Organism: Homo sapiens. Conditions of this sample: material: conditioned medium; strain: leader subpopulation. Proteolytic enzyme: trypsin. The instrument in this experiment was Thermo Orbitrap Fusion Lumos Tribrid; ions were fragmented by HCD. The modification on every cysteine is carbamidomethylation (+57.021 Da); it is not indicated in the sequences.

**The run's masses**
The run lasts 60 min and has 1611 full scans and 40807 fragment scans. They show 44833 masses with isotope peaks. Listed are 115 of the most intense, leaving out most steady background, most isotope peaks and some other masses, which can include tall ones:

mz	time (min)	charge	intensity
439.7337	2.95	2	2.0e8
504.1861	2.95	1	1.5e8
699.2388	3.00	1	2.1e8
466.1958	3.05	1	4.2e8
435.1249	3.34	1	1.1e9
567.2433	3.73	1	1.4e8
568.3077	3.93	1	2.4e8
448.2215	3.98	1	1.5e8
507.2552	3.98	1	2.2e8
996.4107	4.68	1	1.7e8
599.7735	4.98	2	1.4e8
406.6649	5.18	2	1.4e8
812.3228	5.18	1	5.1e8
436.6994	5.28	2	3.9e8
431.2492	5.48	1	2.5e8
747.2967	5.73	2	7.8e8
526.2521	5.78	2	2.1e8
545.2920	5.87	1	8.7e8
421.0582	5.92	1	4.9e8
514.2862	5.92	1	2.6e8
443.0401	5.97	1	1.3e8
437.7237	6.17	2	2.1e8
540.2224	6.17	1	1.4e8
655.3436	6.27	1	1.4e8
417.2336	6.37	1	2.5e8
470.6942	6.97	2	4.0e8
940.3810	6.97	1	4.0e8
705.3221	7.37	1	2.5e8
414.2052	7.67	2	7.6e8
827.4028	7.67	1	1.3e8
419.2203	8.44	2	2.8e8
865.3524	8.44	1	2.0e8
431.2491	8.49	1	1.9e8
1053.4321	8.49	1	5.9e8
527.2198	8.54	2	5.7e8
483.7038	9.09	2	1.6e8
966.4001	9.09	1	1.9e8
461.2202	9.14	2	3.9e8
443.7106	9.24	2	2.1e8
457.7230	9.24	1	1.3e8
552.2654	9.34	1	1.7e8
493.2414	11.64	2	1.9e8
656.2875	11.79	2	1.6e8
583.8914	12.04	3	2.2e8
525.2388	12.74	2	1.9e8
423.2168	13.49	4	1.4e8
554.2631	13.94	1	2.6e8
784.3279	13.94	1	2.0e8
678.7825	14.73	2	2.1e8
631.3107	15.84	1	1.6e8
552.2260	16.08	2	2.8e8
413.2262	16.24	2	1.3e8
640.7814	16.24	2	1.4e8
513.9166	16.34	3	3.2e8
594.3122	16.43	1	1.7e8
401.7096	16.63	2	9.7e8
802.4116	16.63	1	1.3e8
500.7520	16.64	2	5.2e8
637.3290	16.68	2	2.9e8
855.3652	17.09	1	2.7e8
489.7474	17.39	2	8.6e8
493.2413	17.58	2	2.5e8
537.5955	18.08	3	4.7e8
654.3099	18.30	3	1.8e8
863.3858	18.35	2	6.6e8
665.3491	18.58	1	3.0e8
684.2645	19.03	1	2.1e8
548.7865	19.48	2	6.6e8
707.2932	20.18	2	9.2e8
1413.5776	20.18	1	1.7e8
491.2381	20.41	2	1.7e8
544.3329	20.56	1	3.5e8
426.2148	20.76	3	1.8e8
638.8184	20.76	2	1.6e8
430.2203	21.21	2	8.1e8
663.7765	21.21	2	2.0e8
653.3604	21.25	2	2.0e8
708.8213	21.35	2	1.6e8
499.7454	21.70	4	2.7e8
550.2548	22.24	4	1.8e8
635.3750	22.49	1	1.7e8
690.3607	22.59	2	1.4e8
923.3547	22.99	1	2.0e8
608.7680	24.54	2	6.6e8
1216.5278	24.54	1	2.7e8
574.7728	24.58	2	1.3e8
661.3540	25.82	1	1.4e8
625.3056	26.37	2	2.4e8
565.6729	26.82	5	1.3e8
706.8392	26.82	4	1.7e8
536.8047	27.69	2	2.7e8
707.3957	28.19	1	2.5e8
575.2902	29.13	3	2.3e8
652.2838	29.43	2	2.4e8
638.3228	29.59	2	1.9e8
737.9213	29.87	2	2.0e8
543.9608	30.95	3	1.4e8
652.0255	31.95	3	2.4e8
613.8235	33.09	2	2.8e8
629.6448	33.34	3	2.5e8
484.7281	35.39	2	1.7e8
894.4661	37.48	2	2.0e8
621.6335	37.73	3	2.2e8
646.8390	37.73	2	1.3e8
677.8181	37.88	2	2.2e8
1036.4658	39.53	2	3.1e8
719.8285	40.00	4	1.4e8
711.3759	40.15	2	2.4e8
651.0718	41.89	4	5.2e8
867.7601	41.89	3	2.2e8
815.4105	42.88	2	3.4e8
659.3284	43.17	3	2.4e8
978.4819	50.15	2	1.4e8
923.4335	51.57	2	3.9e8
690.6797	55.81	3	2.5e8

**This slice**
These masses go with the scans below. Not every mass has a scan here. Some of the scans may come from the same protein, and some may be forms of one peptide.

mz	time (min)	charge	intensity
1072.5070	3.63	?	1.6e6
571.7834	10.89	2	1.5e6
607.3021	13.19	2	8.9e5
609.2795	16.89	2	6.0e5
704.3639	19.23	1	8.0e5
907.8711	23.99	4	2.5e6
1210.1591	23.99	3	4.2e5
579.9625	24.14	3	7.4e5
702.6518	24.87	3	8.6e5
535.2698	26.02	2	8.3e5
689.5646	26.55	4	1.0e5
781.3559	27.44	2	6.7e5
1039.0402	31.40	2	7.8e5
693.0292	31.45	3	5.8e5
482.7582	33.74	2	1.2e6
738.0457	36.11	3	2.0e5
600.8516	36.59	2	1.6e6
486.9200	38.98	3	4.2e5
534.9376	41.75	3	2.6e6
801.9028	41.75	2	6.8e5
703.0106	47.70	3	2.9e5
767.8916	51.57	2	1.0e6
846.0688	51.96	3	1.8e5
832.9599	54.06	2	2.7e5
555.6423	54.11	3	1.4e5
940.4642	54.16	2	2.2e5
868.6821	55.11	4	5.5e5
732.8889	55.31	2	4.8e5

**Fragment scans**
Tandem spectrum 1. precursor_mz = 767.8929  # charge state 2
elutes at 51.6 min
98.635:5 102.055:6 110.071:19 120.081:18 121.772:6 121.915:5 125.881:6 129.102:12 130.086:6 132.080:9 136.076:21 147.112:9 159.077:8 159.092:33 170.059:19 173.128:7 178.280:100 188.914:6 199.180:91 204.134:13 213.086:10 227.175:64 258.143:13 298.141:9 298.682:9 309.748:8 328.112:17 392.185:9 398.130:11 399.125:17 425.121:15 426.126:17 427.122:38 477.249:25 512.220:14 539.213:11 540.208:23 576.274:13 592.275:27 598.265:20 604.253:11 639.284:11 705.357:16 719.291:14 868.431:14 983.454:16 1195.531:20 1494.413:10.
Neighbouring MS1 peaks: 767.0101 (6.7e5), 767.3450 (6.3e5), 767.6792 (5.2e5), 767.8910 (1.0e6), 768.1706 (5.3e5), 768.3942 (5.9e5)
Interpreted peaks: 147.112 y_1; 204.134 y_2; 477.249 y_4; 592.275 y_5; 705.357 y_6; 868.431 y_7; 983.454 y_8; 1195.531 y_10; 598.265 y_10^2; 227.175 b_2; 129.102 y_1-H2O; 130.086 y_1-NH3; 199.180 a_2; 328.112 int. PDD; 392.185 int. DYL; 719.291 int. PDDYLD; 136.076 Y immonium
Putative peptide: LLLPDDYLDCLGK
Confidence: 0.99
Runners-up: none

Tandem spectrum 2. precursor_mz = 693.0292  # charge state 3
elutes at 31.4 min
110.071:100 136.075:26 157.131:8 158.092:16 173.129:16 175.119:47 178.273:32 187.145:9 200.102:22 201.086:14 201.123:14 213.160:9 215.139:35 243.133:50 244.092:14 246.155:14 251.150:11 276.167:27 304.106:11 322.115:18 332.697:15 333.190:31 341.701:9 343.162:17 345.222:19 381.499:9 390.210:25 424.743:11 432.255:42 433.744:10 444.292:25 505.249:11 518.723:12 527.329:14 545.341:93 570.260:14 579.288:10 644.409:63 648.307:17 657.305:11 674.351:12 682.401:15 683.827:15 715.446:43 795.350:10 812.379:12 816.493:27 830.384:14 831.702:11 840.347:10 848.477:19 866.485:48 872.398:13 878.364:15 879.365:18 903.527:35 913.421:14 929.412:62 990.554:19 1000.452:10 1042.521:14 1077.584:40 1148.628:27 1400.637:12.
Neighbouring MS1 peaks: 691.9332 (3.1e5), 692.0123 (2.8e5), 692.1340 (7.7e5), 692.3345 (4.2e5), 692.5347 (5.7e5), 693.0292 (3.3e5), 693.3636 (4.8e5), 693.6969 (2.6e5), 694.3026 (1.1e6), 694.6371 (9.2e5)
Interpreted peaks: 175.119 y_1; 246.155 y_2; 333.190 y_3; 432.255 y_4; 545.341 y_5; 644.409 y_6; 715.446 y_7; 816.493 y_8; 903.527 y_9; 990.554 y_10; 1077.584 y_11; 1148.628 y_12; 243.133 b_2; 830.384 b_8; 158.092 y_1-NH3; 527.329 y_5-H2O; 812.379 b_8-H2O; 215.139 a_2; 173.129 int. TV-CO; 201.123 int. TV; 213.160 int. VI; 244.092 int. NE; 343.162 int. EVN
Putative peptide: IEVNESGTVASSSTAVIVSAR
Confidence: 0.99
Runners-up: none

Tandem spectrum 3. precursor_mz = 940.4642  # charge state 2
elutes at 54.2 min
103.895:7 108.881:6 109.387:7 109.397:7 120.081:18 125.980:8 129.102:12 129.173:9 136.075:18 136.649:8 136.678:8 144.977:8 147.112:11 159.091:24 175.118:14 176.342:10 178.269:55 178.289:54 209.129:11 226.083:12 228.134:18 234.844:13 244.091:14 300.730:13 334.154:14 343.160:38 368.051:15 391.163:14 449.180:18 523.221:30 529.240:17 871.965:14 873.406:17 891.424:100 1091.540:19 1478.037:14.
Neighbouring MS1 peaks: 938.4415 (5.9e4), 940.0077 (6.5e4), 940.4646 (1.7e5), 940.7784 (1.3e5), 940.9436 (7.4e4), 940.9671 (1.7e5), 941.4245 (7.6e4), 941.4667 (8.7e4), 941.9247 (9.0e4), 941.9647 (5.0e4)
Interpreted peaks: 147.112 y_1; 523.221 y_4; 891.424 y_8; 1091.540 y_10; 228.134 b_2; 343.160 b_3; 129.102 y_1-H2O; 873.406 y_8-H2O; 244.091 int. QD; 334.154 int. FW; 391.163 int. QDF; 449.180 int. DFW; 529.240 int. PGTLC; 120.081 F immonium; 159.091 W immonium
Putative peptide: VQDFWISLPGTLCSEK
Confidence: 0.90
Runners-up: none

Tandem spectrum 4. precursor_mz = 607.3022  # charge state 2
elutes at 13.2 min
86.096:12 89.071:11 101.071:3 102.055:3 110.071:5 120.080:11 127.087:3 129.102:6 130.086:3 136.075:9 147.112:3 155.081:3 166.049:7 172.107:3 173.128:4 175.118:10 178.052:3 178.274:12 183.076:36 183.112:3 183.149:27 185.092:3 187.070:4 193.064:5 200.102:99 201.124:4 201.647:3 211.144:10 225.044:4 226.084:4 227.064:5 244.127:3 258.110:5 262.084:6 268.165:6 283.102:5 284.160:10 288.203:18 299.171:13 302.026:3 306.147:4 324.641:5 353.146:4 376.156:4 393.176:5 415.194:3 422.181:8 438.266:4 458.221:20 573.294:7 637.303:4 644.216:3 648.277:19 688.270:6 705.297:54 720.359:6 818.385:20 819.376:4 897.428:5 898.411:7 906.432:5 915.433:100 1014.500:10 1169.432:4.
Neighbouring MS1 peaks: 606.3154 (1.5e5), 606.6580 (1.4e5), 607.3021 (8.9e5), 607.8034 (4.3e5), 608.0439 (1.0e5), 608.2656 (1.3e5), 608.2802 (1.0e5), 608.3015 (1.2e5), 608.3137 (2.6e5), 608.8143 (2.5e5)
Interpreted peaks: 175.118 y_1; 422.181 y_3; 648.277 y_5; 324.641 y_5^2; 705.297 y_6; 818.385 y_7; 915.433 y_8; 458.221 y_8^2; 1014.500 y_9; 200.102 b_2; 299.171 b_3; 688.270 y_6-NH3; 897.428 y_8-H2O; 898.411 y_8-NH3; 183.076 b_2-NH3; 172.107 a_2; 127.087 int. GP-CO; 155.081 int. GP; 183.149 int. PL-CO; 211.144 int. PL; 268.165 int. PLG; 86.096 L/I immonium; 101.071 Q immonium; 102.055 E immonium
Putative peptide: AQVPLGPECSR
Confidence: 0.99
Runners-up: none

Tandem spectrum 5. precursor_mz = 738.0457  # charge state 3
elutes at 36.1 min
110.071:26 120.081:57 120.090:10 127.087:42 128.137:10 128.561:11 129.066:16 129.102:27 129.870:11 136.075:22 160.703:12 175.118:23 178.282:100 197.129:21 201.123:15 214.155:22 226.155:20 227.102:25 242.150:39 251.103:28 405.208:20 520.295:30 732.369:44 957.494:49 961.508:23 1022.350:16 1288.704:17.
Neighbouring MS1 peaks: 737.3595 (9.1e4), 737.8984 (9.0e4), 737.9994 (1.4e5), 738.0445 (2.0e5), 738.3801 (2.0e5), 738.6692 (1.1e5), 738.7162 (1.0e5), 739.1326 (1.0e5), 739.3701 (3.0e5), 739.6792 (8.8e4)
Interpreted peaks: 175.118 y_1; 520.295 y_4; 732.369 y_6; 961.508 y_8; 1288.704 y_11; 242.150 b_2; 214.155 a_2
Putative peptide: QINNPEVEVDITKPDMTIR
Confidence: 0.90
Runners-up: none

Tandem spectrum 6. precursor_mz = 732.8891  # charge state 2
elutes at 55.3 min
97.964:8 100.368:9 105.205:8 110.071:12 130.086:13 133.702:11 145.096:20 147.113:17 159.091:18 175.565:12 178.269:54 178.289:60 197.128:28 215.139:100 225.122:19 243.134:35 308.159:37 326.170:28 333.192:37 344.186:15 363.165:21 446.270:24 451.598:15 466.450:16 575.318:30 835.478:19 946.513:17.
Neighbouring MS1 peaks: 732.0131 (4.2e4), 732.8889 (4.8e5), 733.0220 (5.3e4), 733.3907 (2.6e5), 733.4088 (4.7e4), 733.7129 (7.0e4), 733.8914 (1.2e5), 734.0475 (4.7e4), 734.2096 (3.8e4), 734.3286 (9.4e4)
Interpreted peaks: 147.113 y_1; 333.192 y_2; 575.318 y_4; 835.478 y_6; 243.134 b_2; 344.186 b_3; 130.086 y_1-NH3; 946.513 y_7-NH3; 225.122 b_2-H2O; 326.170 b_3-H2O; 215.139 a_2; 363.165 int. SQF; 159.091 W immonium
Putative peptide: ELTASQFLEIWK
Confidence: 0.99
Runners-up: none

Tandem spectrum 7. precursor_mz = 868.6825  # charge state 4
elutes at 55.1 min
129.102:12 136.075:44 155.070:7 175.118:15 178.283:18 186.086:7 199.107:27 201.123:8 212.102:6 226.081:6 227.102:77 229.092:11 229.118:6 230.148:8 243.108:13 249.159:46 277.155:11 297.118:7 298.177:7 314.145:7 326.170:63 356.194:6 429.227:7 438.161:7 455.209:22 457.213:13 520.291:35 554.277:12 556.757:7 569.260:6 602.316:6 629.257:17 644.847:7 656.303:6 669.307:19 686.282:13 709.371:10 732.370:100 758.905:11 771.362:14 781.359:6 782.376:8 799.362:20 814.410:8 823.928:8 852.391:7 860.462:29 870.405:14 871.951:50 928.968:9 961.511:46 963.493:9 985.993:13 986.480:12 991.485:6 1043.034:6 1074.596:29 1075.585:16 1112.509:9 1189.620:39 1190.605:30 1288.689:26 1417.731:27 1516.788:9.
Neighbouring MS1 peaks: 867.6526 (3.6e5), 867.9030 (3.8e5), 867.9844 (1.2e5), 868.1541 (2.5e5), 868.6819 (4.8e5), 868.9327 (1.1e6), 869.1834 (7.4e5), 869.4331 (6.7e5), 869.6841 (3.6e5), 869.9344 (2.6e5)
Compared with scan 5, the neutral mass is about 1259.59 Da heavier. Shared peaks include that scan's y_1, y_4, y_6, y_8 and y_11.
Interpreted peaks: 175.118 y_1; 520.291 y_4; 732.370 y_6; 860.462 y_7; 961.511 y_8; 1074.596 y_9; 1189.620 y_10; 1288.689 y_11; 644.847 y_11^2; 1417.731 y_12; 709.371 y_12^2; 1516.788 y_13; 758.905 y_13^2; 871.951 y_15^2; 928.968 y_16^2; 985.993 y_17^2; 277.155 b_2; 602.316 b_5; 356.194 b_3-H2O; 249.159 a_2; 186.086 int. AN; 199.107 int. PE-CO; 201.123 int. EV-CO; 212.102 int. NP; 227.102 int. PE; 229.092 int. NN; 229.118 int. EV; 230.148 int. TK; 243.108 int. NQ; 314.145 int. ANQ; 326.170 int. PEV; 455.209 int. PEVE; 457.213 int. PEVM; 554.277 int. PEVEV; 629.257 int. PEVMGD; 669.307 int. PEVEVD; 136.075 Y immonium
Putative peptide: YLPEVMGDGLANQINNPEVEVDITKPDMTIR
Confidence: 0.99
Runners-up: none

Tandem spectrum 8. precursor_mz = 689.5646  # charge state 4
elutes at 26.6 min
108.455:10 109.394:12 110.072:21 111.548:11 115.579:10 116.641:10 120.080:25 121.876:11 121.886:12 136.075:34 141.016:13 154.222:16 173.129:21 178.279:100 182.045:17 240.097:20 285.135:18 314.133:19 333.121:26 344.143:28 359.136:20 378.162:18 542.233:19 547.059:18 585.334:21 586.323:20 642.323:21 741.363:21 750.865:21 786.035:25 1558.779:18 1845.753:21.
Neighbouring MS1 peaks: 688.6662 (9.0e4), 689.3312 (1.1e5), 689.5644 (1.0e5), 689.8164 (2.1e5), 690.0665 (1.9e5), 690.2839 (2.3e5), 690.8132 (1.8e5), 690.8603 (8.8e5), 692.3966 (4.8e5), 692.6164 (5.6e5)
Interpreted peaks: 586.323 y_5; 642.323 y_12^2; 750.865 y_14^2; 285.135 b_2; 542.233 b_9^2; 110.072 H immonium; 120.080 F immonium
Putative peptide: FHVHEFGDNTAGCTSAGPHFNPLSR
Confidence: 0.60
Runners-up: none

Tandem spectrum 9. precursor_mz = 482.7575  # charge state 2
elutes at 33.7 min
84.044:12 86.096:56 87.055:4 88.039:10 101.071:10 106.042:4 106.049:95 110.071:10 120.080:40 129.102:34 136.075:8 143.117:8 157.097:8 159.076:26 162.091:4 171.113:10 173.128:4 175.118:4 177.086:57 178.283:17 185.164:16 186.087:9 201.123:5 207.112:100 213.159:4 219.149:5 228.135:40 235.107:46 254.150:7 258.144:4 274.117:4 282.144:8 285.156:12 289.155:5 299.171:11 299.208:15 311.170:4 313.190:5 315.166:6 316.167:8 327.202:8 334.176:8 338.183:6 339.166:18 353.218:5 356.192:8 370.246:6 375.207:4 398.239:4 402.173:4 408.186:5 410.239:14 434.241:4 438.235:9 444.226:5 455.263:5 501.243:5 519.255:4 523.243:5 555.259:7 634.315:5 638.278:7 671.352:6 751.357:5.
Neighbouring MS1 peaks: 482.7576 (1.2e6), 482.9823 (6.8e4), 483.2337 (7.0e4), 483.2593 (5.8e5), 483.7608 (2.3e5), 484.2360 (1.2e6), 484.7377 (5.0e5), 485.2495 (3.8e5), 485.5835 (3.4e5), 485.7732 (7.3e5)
Interpreted peaks: 106.049 y_1; 177.086 y_2; 235.107 b_2; 334.176 b_3; 519.255 b_5; 88.039 y_1-H2O; 159.076 y_2-H2O; 258.144 y_3-H2O; 315.166 y_4-H2O; 316.167 b_3-H2O; 444.226 b_4-H2O; 501.243 b_5-H2O; 671.352 b_7-H2O; 207.112 a_2; 129.102 int. GV-CO; 143.117 int. GL-CO; 157.097 int. GV; 171.113 int. GL; 186.087 int. QG; 228.135 int. VQ; 285.156 int. VQG; 299.171 int. QGL; 327.202 int. GLGV; 356.192 int. QGLG; 398.239 int. VQGL; 84.044 Q-NH3 immonium; 86.096 L/I immonium; 101.071 Q immonium; 120.080 F immonium
Putative peptide: SFVQGLGVAS
Confidence: 0.99
Runners-up: none

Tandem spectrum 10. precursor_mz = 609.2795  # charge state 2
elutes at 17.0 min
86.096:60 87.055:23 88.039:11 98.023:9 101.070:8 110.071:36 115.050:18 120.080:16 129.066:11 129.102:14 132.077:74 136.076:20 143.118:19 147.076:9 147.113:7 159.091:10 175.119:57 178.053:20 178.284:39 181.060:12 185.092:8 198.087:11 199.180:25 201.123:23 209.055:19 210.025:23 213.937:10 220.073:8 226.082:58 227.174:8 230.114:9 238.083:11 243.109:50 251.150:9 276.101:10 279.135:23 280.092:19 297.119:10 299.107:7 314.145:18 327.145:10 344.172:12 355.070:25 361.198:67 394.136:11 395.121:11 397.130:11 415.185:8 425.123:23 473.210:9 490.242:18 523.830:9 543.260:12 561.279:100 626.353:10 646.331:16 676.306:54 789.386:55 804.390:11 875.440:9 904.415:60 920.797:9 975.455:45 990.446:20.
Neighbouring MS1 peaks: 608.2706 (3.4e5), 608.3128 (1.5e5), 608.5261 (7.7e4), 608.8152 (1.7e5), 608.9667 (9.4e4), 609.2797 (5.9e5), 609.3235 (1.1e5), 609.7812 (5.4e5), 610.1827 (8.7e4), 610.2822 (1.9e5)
Interpreted peaks: 175.119 y_1; 361.198 y_2; 490.242 y_3; 561.279 y_4; 676.306 y_5; 789.386 y_6; 904.415 y_7; 975.455 y_8; 243.109 b_2; 314.145 b_3; 344.172 y_2-NH3; 473.210 y_3-NH3; 543.260 y_4-H2O; 226.082 b_2-NH3; 297.119 b_3-NH3; 87.055 a_1; 415.185 int. ADLD; 86.096 L/I immonium; 88.039 D immonium; 101.070 Q immonium; 159.091 W immonium
Putative peptide: NQADLDAEWR
Confidence: 0.99
Runners-up: none

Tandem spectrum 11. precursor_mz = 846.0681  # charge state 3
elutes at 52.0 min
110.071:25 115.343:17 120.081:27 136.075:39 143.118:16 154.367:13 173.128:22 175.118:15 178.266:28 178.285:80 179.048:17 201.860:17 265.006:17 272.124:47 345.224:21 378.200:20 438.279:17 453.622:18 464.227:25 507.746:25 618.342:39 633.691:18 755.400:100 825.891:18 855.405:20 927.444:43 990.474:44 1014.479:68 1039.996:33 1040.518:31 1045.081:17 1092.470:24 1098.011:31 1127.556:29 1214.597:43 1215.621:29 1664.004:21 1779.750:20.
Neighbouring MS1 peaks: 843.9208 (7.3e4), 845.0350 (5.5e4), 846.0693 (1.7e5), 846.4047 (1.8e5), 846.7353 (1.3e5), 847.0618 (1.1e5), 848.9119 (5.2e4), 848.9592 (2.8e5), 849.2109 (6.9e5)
Interpreted peaks: 175.118 y_1; 345.224 y_3; 618.342 y_5; 755.400 y_6; 378.200 y_6^2; 927.444 y_8; 464.227 y_8^2; 1014.479 y_9; 507.746 y_9^2; 1127.556 y_10; 1214.597 y_11; 825.891 y_15^2; 990.474 y_18^2; 1039.996 y_19^2; 272.124 b_3; 110.071 H immonium
Putative peptide: DGVADVSIEDSVISLSGDHCIIGR with a sodium ion in place of a proton (+21.982 Da); the site is not settled
Confidence: 0.90
Runners-up: none

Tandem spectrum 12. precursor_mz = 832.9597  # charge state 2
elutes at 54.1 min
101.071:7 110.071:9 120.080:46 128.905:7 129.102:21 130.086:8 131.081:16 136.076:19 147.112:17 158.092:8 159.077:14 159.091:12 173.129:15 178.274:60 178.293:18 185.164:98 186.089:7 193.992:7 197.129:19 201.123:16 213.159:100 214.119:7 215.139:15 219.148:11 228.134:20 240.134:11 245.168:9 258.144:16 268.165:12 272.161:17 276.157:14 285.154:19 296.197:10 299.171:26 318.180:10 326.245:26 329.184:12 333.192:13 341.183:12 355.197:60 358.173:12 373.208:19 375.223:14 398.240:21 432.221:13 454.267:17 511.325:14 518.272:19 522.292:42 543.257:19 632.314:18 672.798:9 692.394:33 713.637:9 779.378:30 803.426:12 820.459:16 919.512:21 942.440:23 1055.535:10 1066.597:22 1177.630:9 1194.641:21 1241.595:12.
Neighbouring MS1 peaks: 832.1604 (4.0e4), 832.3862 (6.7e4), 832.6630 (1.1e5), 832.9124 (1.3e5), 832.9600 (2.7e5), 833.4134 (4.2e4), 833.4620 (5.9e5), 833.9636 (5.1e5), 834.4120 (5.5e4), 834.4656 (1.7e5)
Interpreted peaks: 147.112 y_1; 333.192 y_2; 518.272 y_4; 632.314 y_5; 779.378 y_6; 942.440 y_7; 1055.535 y_8; 213.159 b_2; 326.245 b_3; 129.102 y_1-H2O; 130.086 y_1-NH3; 185.164 a_2; 285.154 int. VNA; 299.171 int. NAL; 398.240 int. LVNA; 101.071 Q immonium; 120.080 F immonium; 136.076 Y immonium; 159.091 W immonium
Putative peptide: LVLVNALYFNGQWK
Confidence: 0.99
Runners-up: none
Looks chimeric with: SALTVQFVQGIFVEK (2+, m/z 833.46): 159.077 b_2; 272.161 b_3; 276.157 y_2; 373.208 b_4; 375.223 y_3; 522.292 y_4; 692.394 y_6; 820.459 y_7; 1066.597 y_9

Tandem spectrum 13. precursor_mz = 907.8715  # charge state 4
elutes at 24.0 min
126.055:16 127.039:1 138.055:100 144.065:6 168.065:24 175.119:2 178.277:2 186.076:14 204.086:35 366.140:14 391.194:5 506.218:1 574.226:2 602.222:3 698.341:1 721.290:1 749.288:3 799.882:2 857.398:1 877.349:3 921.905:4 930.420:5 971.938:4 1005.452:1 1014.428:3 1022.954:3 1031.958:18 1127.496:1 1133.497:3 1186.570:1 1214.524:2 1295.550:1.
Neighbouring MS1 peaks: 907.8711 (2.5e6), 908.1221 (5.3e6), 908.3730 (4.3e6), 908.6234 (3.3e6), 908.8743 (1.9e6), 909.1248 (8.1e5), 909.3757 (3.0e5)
Interpreted peaks: 175.119 y_1; 391.194 y_3; 506.218 y_4; 698.341 y_11^2; 602.222 b_5; 749.288 b_6; 877.349 b_7; 1127.496 b_9; 574.226 a_5; 721.290 a_6; 138.055 HexNAc fragment; 144.065 HexNAc fragment; 168.065 HexNAc-2H2O; 186.076 HexNAc-H2O; 204.086 HexNAc; 366.140 HexHexNAc; 930.420 Y0^2; 1031.958 Y1^2; 1133.497 Y2^2; 1214.524 Y3^2; 1295.550 Y4^2
Putative peptide: SFDDHFQHLLNDSER with an N-glycan of about 1769 Da, composition not settled
Confidence: 0.90
Runners-up: none

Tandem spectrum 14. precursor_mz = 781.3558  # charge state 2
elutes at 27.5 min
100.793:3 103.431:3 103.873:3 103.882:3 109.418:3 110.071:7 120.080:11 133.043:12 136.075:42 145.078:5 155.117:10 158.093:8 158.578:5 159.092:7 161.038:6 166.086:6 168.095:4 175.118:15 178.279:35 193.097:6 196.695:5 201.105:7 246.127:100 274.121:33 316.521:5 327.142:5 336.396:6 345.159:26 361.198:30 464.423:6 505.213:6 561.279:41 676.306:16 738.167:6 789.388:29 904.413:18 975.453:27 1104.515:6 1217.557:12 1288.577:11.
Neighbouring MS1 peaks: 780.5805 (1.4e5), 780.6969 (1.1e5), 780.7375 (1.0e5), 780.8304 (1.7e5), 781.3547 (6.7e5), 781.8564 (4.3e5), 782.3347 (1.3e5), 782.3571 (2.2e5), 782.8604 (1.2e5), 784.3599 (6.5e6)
Against scan 10, the neutral mass is about 344.15 Da heavier. The peaks in common include scan 10's y_1, y_2, y_4, y_5, y_6, y_7 and y_8.
Interpreted peaks: 175.118 y_1; 361.198 y_2; 561.279 y_4; 676.306 y_5; 789.388 y_6; 904.413 y_7; 975.453 y_8; 1217.557 y_10; 1288.577 y_11; 274.121 b_2; 345.159 b_3; 158.093 y_1-NH3; 133.043 a_1; 246.127 a_2; 159.092 W immonium
Putative peptide: CLANQADLDAEWR
Confidence: 0.99
Runners-up: none

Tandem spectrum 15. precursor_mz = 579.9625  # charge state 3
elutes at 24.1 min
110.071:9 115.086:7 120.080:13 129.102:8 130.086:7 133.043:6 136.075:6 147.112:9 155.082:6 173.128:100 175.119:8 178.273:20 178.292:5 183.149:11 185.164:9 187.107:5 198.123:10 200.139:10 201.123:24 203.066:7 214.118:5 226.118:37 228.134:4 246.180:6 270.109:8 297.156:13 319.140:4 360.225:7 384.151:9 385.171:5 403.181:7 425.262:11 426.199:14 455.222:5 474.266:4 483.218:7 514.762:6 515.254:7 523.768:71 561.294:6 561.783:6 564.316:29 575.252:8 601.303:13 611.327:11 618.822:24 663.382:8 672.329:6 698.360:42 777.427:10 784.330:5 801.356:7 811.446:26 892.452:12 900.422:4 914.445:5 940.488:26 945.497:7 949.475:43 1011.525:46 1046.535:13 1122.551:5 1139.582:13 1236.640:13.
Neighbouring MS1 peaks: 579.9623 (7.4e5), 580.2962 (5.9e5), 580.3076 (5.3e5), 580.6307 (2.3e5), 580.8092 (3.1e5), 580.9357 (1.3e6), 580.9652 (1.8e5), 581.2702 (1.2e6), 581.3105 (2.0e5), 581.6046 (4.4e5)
Interpreted peaks: 175.119 y_1; 425.262 y_3; 611.327 y_5; 698.360 y_6; 811.446 y_7; 940.488 y_8; 1011.525 y_9; 1139.582 y_10; 1236.640 y_11; 618.822 y_11^2; 201.123 b_2; 403.181 b_4; 1122.551 y_10-NH3; 561.294 y_10-H2O^2; 561.783 y_10-NH3^2; 385.171 b_4-H2O; 173.128 a_2; 198.123 int. PQ-CO; 203.066 int. SD; 226.118 int. PQ; 297.156 int. PQA; 426.199 int. PQAE; 110.071 H immonium
Putative peptide: SLSDVPQAEISGEHLR
Confidence: 0.99
Runners-up: none

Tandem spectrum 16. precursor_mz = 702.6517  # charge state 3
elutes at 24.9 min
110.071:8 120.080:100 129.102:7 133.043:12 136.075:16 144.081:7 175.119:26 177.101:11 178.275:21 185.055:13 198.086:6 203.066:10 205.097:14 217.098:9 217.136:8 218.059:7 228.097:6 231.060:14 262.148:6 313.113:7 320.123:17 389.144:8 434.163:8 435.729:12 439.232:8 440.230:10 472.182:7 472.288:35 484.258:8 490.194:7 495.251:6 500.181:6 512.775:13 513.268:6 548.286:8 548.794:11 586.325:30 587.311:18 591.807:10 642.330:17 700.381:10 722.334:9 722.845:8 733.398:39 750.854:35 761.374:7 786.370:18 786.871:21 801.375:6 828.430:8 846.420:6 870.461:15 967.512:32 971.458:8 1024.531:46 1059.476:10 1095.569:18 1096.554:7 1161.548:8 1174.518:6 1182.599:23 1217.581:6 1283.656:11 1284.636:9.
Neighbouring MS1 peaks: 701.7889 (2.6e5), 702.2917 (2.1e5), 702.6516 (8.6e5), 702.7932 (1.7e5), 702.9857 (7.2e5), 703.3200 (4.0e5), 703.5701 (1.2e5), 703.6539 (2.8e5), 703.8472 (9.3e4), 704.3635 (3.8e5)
Interpreted peaks: 175.119 y_1; 262.148 y_2; 472.288 y_4; 586.325 y_5; 733.398 y_6; 870.461 y_7; 435.729 y_7^2; 967.512 y_8; 484.258 y_8^2; 1024.531 y_9; 512.775 y_9^2; 1095.569 y_10; 548.286 y_10^2; 1182.599 y_11; 591.807 y_11^2; 1283.656 y_12; 642.330 y_12^2; 722.334 y_13^2; 750.854 y_14^2; 786.370 y_15^2; 205.097 b_2; 320.123 b_3; 434.163 b_4; 177.101 a_2; 218.059 int. GC; 110.071 H immonium; 120.080 F immonium; 133.043 C(cam) immonium; 786.871 y_15^2 M+1
Putative peptide: FGDNTAGCTSAGPHFNPLSR
Confidence: 0.99
Runners-up: none

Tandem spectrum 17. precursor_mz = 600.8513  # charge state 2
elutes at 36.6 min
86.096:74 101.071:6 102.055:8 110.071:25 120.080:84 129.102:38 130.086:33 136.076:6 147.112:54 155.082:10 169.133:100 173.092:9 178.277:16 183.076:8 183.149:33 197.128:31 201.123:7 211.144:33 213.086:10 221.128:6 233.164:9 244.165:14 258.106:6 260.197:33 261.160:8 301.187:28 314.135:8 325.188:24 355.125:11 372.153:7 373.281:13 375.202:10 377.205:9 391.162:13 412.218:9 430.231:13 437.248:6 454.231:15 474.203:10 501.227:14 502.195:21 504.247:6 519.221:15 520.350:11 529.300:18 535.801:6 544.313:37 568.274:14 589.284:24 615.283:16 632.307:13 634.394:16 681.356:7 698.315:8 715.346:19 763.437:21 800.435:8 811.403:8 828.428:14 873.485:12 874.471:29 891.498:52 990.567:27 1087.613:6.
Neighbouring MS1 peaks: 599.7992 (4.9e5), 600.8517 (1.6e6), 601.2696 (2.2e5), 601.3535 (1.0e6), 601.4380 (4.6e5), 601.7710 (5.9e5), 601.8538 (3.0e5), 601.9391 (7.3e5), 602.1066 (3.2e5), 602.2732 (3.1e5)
Interpreted peaks: 147.112 y_1; 260.197 y_2; 373.281 y_3; 520.350 y_4; 634.394 y_5; 763.437 y_6; 891.498 y_7; 990.567 y_8; 1087.613 y_9; 544.313 y_9^2; 211.144 b_2; 681.356 b_6; 828.428 b_7; 129.102 y_1-H2O; 130.086 y_1-NH3; 873.485 y_7-H2O; 874.471 y_7-NH3; 437.248 y_7-H2O^2; 535.801 y_9-NH3^2; 811.403 b_7-NH3; 183.149 a_2; 800.435 a_7; 169.133 int. PV-CO; 197.128 int. PV; 233.164 int. FL-CO; 261.160 int. FL; 325.188 int. PVQ; 372.153 int. QEN; 375.202 int. NFL; 391.162 int. ENF; 454.231 int. PVQE; 504.247 int. ENFL; 519.221 int. QENF; 568.274 int. PVQEN; 715.346 int. PVQENF; 86.096 L/I immonium; 101.071 Q immonium; 102.055 E immonium; 120.080 F immonium
Putative peptide: LPVQENFLLK
Confidence: 0.99
Runners-up: none

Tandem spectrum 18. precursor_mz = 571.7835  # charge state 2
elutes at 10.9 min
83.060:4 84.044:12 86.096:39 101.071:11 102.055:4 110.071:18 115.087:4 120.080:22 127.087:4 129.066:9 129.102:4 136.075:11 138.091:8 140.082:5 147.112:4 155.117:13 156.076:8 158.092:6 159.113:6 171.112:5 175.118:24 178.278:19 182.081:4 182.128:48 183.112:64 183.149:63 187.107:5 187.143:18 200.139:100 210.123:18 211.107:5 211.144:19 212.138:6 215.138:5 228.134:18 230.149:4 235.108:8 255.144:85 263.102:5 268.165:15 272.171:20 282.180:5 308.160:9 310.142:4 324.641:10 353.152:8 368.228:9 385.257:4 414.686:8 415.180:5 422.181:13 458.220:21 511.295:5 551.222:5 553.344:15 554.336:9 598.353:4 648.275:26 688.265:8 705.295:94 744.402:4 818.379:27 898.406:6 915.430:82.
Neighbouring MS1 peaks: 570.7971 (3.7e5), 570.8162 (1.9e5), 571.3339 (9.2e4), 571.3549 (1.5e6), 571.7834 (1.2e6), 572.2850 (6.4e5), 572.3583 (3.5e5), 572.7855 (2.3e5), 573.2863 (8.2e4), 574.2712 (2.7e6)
Relative to scan 4, the neutral mass is about 71.04 Da lighter. The peaks in common include scan 4's y_1, y_3, y_5, y_5^2, y_6, y_7, y_8 and y_8^2. Shifted by that mass: scan 4's b_3 to 228.134 (b_2 here).
Interpreted peaks: 175.118 y_1; 422.181 y_3; 551.222 y_4; 648.275 y_5; 324.641 y_5^2; 705.295 y_6; 353.152 y_6^2; 818.379 y_7; 915.430 y_8; 458.220 y_8^2; 228.134 b_2; 158.092 y_1-NH3; 688.265 y_6-NH3; 898.406 y_8-NH3; 210.123 b_2-H2O; 211.107 b_2-NH3; 308.160 b_3-NH3; 101.071 a_1; 200.139 a_2; 171.112 int. LG; 183.149 int. PL-CO; 211.144 int. PL; 268.165 int. PLG; 84.044 E-H2O immonium; 86.096 L/I immonium; 102.055 E immonium
Putative peptide: QVPLGPECSR
Confidence: 0.99
Runners-up: none

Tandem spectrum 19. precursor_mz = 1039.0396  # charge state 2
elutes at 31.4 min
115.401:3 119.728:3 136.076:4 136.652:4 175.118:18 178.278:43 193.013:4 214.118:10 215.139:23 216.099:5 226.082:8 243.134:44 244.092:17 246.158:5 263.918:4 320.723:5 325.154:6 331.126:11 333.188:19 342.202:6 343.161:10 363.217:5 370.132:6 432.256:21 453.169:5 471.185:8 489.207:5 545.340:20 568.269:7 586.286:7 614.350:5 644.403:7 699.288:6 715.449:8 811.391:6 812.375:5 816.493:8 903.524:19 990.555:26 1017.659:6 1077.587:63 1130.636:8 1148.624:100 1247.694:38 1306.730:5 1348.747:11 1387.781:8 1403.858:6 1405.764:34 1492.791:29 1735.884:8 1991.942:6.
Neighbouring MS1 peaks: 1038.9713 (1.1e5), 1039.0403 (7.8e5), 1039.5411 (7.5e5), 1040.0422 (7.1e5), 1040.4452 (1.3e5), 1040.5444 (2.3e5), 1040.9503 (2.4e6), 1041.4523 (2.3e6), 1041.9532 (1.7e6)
Same neutral mass as scan 2, in a different charge state and at about the same time. The peaks in common include that scan's y_5, y_6, y_7, y_8, y_9, y_10, y_11 and y_12.
Interpreted peaks: 175.118 y_1; 246.158 y_2; 333.188 y_3; 432.256 y_4; 545.340 y_5; 644.403 y_6; 715.449 y_7; 816.493 y_8; 903.524 y_9; 990.555 y_10; 1077.587 y_11; 1148.624 y_12; 1247.694 y_13; 1348.747 y_14; 1405.764 y_15; 1492.791 y_16; 1735.884 y_18; 243.134 b_2; 342.202 b_3; 812.375 b_8-H2O; 215.139 a_2; 214.118 int. VN; 216.099 int. NE-CO; 226.082 int. NE-H2O; 244.092 int. NE; 331.126 int. NES; 343.161 int. EVN
Putative peptide: IEVNESGTVASSSTAVIVSAR
Confidence: 0.99
Runners-up: none

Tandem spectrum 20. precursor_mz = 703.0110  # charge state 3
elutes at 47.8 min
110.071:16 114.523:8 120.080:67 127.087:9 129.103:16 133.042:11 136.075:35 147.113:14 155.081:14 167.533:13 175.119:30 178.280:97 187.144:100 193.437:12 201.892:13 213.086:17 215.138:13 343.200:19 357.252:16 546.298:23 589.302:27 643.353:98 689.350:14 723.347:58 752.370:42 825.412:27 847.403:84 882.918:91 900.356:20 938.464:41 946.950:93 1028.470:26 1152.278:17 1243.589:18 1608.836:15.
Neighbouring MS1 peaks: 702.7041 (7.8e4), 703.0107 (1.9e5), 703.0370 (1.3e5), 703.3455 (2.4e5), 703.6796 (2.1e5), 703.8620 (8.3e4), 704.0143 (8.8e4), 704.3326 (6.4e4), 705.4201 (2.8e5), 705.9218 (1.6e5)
Interpreted peaks: 175.119 y_1; 589.302 y_5; 752.370 y_6; 723.347 y_13^2; 847.403 y_15^2; 882.918 y_16^2; 946.950 y_17^2; 215.138 b_2; 343.200 b_3; 187.144 a_2; 127.087 int. PG-CO; 155.081 int. PG; 120.080 F immonium; 136.075 Y immonium
Putative peptide: TLQATFPGAFGELYTQNAR plus a sodium ion in place of a proton (+21.982 Da), site not determined
Confidence: 0.40
Runners-up: none

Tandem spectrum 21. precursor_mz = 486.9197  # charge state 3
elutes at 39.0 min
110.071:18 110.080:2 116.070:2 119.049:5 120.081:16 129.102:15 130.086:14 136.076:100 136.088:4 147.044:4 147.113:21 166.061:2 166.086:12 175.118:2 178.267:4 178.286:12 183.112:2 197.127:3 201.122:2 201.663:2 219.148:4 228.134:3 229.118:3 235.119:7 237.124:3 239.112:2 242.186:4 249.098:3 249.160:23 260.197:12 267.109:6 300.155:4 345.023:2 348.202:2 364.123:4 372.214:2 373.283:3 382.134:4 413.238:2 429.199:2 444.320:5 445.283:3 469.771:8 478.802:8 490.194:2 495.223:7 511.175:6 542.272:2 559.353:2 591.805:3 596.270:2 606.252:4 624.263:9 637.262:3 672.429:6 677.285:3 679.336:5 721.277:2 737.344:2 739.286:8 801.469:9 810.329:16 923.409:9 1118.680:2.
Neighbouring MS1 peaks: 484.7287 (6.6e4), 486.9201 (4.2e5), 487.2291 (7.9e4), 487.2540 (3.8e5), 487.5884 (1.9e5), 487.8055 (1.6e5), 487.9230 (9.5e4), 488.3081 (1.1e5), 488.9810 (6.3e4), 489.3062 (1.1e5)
Interpreted peaks: 147.113 y_1; 260.197 y_2; 373.283 y_3; 444.320 y_4; 559.353 y_5; 672.429 y_6; 801.469 y_7; 469.771 y_8^2; 591.805 y_10^2; 129.102 y_1-H2O; 130.086 y_1-NH3; 242.186 y_2-H2O; 249.160 a_2; 201.122 int. ID-CO; 229.118 int. ID; 239.112 int. EH-CO; 249.098 int. EH-H2O; 267.109 int. EH; 300.155 int. LDA; 364.123 int. DEH-H2O; 382.134 int. DEH; 413.238 int. LDAL; 429.199 int. ELDA; 495.223 int. IDEH; 511.175 int. DEHE; 110.071 H immonium; 136.076 Y immonium
Putative peptide: YIDEHELDALLK
Confidence: 0.99
Runners-up: none

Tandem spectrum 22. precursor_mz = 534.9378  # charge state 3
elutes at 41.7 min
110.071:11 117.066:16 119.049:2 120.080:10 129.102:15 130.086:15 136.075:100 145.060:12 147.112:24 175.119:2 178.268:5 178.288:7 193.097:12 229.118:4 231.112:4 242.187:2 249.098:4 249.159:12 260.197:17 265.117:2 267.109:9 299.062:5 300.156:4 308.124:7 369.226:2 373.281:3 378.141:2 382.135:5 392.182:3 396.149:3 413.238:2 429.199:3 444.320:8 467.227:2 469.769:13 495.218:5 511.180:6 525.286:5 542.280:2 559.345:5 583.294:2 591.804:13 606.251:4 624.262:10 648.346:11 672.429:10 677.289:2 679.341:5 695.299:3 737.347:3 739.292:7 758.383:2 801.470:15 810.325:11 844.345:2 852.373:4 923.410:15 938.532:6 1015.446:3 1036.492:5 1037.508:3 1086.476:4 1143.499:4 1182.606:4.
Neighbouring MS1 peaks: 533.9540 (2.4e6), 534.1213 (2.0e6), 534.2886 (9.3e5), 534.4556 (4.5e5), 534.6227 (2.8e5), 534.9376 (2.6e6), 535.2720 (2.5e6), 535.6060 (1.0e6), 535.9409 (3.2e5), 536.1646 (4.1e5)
Relative to scan 21, the neutral mass is about 144.05 Da heavier. Recurring here: that scan's y_2, y_3, y_4, y_5, y_6, y_7, y_8^2 and y_10^2.
Interpreted peaks: 147.112 y_1; 260.197 y_2; 373.281 y_3; 444.320 y_4; 559.345 y_5; 672.429 y_6; 801.470 y_7; 938.532 y_8; 469.769 y_8^2; 1182.606 y_10; 591.804 y_10^2; 648.346 y_11^2; 758.383 y_13^2; 145.060 b_2; 308.124 b_3; 129.102 y_1-H2O; 130.086 y_1-NH3; 242.187 y_2-H2O; 525.286 y_9-H2O^2; 583.294 y_10-NH3^2; 117.066 a_2; 229.118 int. ID; 249.098 int. EH-H2O; 267.109 int. EH; 300.156 int. LDA; 378.141 int. EHE-H2O; 382.135 int. DEH; 392.182 int. YID; 396.149 int. EHE; 413.238 int. LDAL; 429.199 int. ELDA; 495.218 int. IDEH; 511.180 int. DEHE; 110.071 H immonium; 136.075 Y immonium
Putative peptide: SGYIDEHELDALLK
Confidence: 0.99
Runners-up: none

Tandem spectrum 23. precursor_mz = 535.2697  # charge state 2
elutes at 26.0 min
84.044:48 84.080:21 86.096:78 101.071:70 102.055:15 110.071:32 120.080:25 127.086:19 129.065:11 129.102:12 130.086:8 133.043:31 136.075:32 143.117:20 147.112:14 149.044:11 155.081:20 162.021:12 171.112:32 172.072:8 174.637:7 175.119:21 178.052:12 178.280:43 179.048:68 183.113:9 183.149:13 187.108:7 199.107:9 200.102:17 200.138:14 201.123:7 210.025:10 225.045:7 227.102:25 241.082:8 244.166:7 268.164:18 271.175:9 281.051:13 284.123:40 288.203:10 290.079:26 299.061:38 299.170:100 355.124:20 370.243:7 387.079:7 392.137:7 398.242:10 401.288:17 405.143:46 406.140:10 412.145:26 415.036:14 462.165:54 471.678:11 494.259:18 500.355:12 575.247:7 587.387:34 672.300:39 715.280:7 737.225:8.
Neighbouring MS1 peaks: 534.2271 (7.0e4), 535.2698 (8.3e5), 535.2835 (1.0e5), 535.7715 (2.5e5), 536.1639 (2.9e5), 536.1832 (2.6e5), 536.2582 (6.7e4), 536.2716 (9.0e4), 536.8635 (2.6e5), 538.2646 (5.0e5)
Interpreted peaks: 179.048 y_1; 405.143 y_3; 462.165 y_4; 575.247 y_5; 672.300 y_6; 171.112 b_2; 299.170 b_3; 398.242 b_4; 290.079 y_2-H2O; 143.117 a_2; 271.175 a_3; 370.243 a_4; 268.164 int. PLG; 284.123 int. GPE; 494.259 int. PLGPE; 84.044 E-H2O immonium; 86.096 L/I immonium; 101.071 Q immonium; 102.055 E immonium; 133.043 C(cam) immonium
Putative peptide: VAQVPLGPEC
Confidence: 0.99
Runners-up: none

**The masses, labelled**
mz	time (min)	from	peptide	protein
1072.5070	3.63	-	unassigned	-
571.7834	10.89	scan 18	QVPLGPECSR	GPC1
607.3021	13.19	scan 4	AQVPLGPECSR	GPC1
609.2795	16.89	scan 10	NQADLDAEWR	GPC1
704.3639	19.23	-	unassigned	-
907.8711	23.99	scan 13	SFDDHFQHLLNDSER carrying about 1769 Da of N-glycan of unsettled composition	GPC1
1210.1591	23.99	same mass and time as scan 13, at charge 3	SFDDHFQHLLNDSER carrying about 1769 Da of N-glycan of unsettled composition	GPC1
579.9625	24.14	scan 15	SLSDVPQAEISGEHLR	GPC1
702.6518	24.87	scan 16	FGDNTAGCTSAGPHFNPLSR	SOD1
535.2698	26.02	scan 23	VAQVPLGPEC	GPC1
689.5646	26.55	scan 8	FHVHEFGDNTAGCTSAGPHFNPLSR (uncertain)	SOD1, if the peptide is right
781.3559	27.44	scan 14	CLANQADLDAEWR	GPC1
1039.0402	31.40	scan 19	IEVNESGTVASSSTAVIVSAR	SERPINE1
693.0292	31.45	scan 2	IEVNESGTVASSSTAVIVSAR	SERPINE1
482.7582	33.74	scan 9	SFVQGLGVAS	GPC1
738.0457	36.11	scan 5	QINNPEVEVDITKPDMTIR	GPC1
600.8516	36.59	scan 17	LPVQENFLLK	CALB2 (or a close relative)
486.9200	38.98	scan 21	YIDEHELDALLK	CALB2
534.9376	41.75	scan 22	SGYIDEHELDALLK	CALB2
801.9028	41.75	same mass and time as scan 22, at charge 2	SGYIDEHELDALLK	CALB2
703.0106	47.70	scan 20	TLQATFPGAFGELYTQNAR plus a sodium ion in place of a proton (+21.982 Da), site not determined (only a guess)	GPC1, if the peptide is right
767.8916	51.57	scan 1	LLLPDDYLDCLGK	GPC1
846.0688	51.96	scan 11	DGVADVSIEDSVISLSGDHCIIGR with a sodium ion in place of a proton (+21.982 Da) (unlocalised)	SOD1
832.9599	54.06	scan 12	LVLVNALYFNGQWK	SERPINE1
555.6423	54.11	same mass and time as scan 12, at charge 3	LVLVNALYFNGQWK	SERPINE1
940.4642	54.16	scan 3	VQDFWISLPGTLCSEK	GPC1
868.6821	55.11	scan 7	YLPEVMGDGLANQINNPEVEVDITKPDMTIR	GPC1
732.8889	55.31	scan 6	ELTASQFLEIWK	CALB2

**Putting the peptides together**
- Scans 1, 3, 4, 5, 7, 9, 10, 13, 14, 15, 18 and 23: 12 peptides of Glypican-1 (GPC1, P35052). These scans cover residues 45-60, 106-120, 182-194, 222-231, 237-248, 279-291, 389-404 and 424-454 of its 558 residues. Scan 20 may belong here too.
- Scans 2, 12 and 19: 2 peptides of Plasminogen activator inhibitor 1 (SERPINE1, P05121). These scans cover residues 186-199 and 349-369 of its 402 residues.
- Scans 6, 17, 21 and 22: 4 peptides of Calretinin (CALB2, P22676). These scans cover residues 15-26, 180-189 and 212-225 of its 271 residues. 1 of the peptides could also come from a close relative.
- Scans 11 and 16: 2 peptides of Superoxide dismutase [Cu-Zn] (SOD1, P00441). These scans cover residues 51-70 and 93-116 of its 154 residues. Scan 8 may belong here too.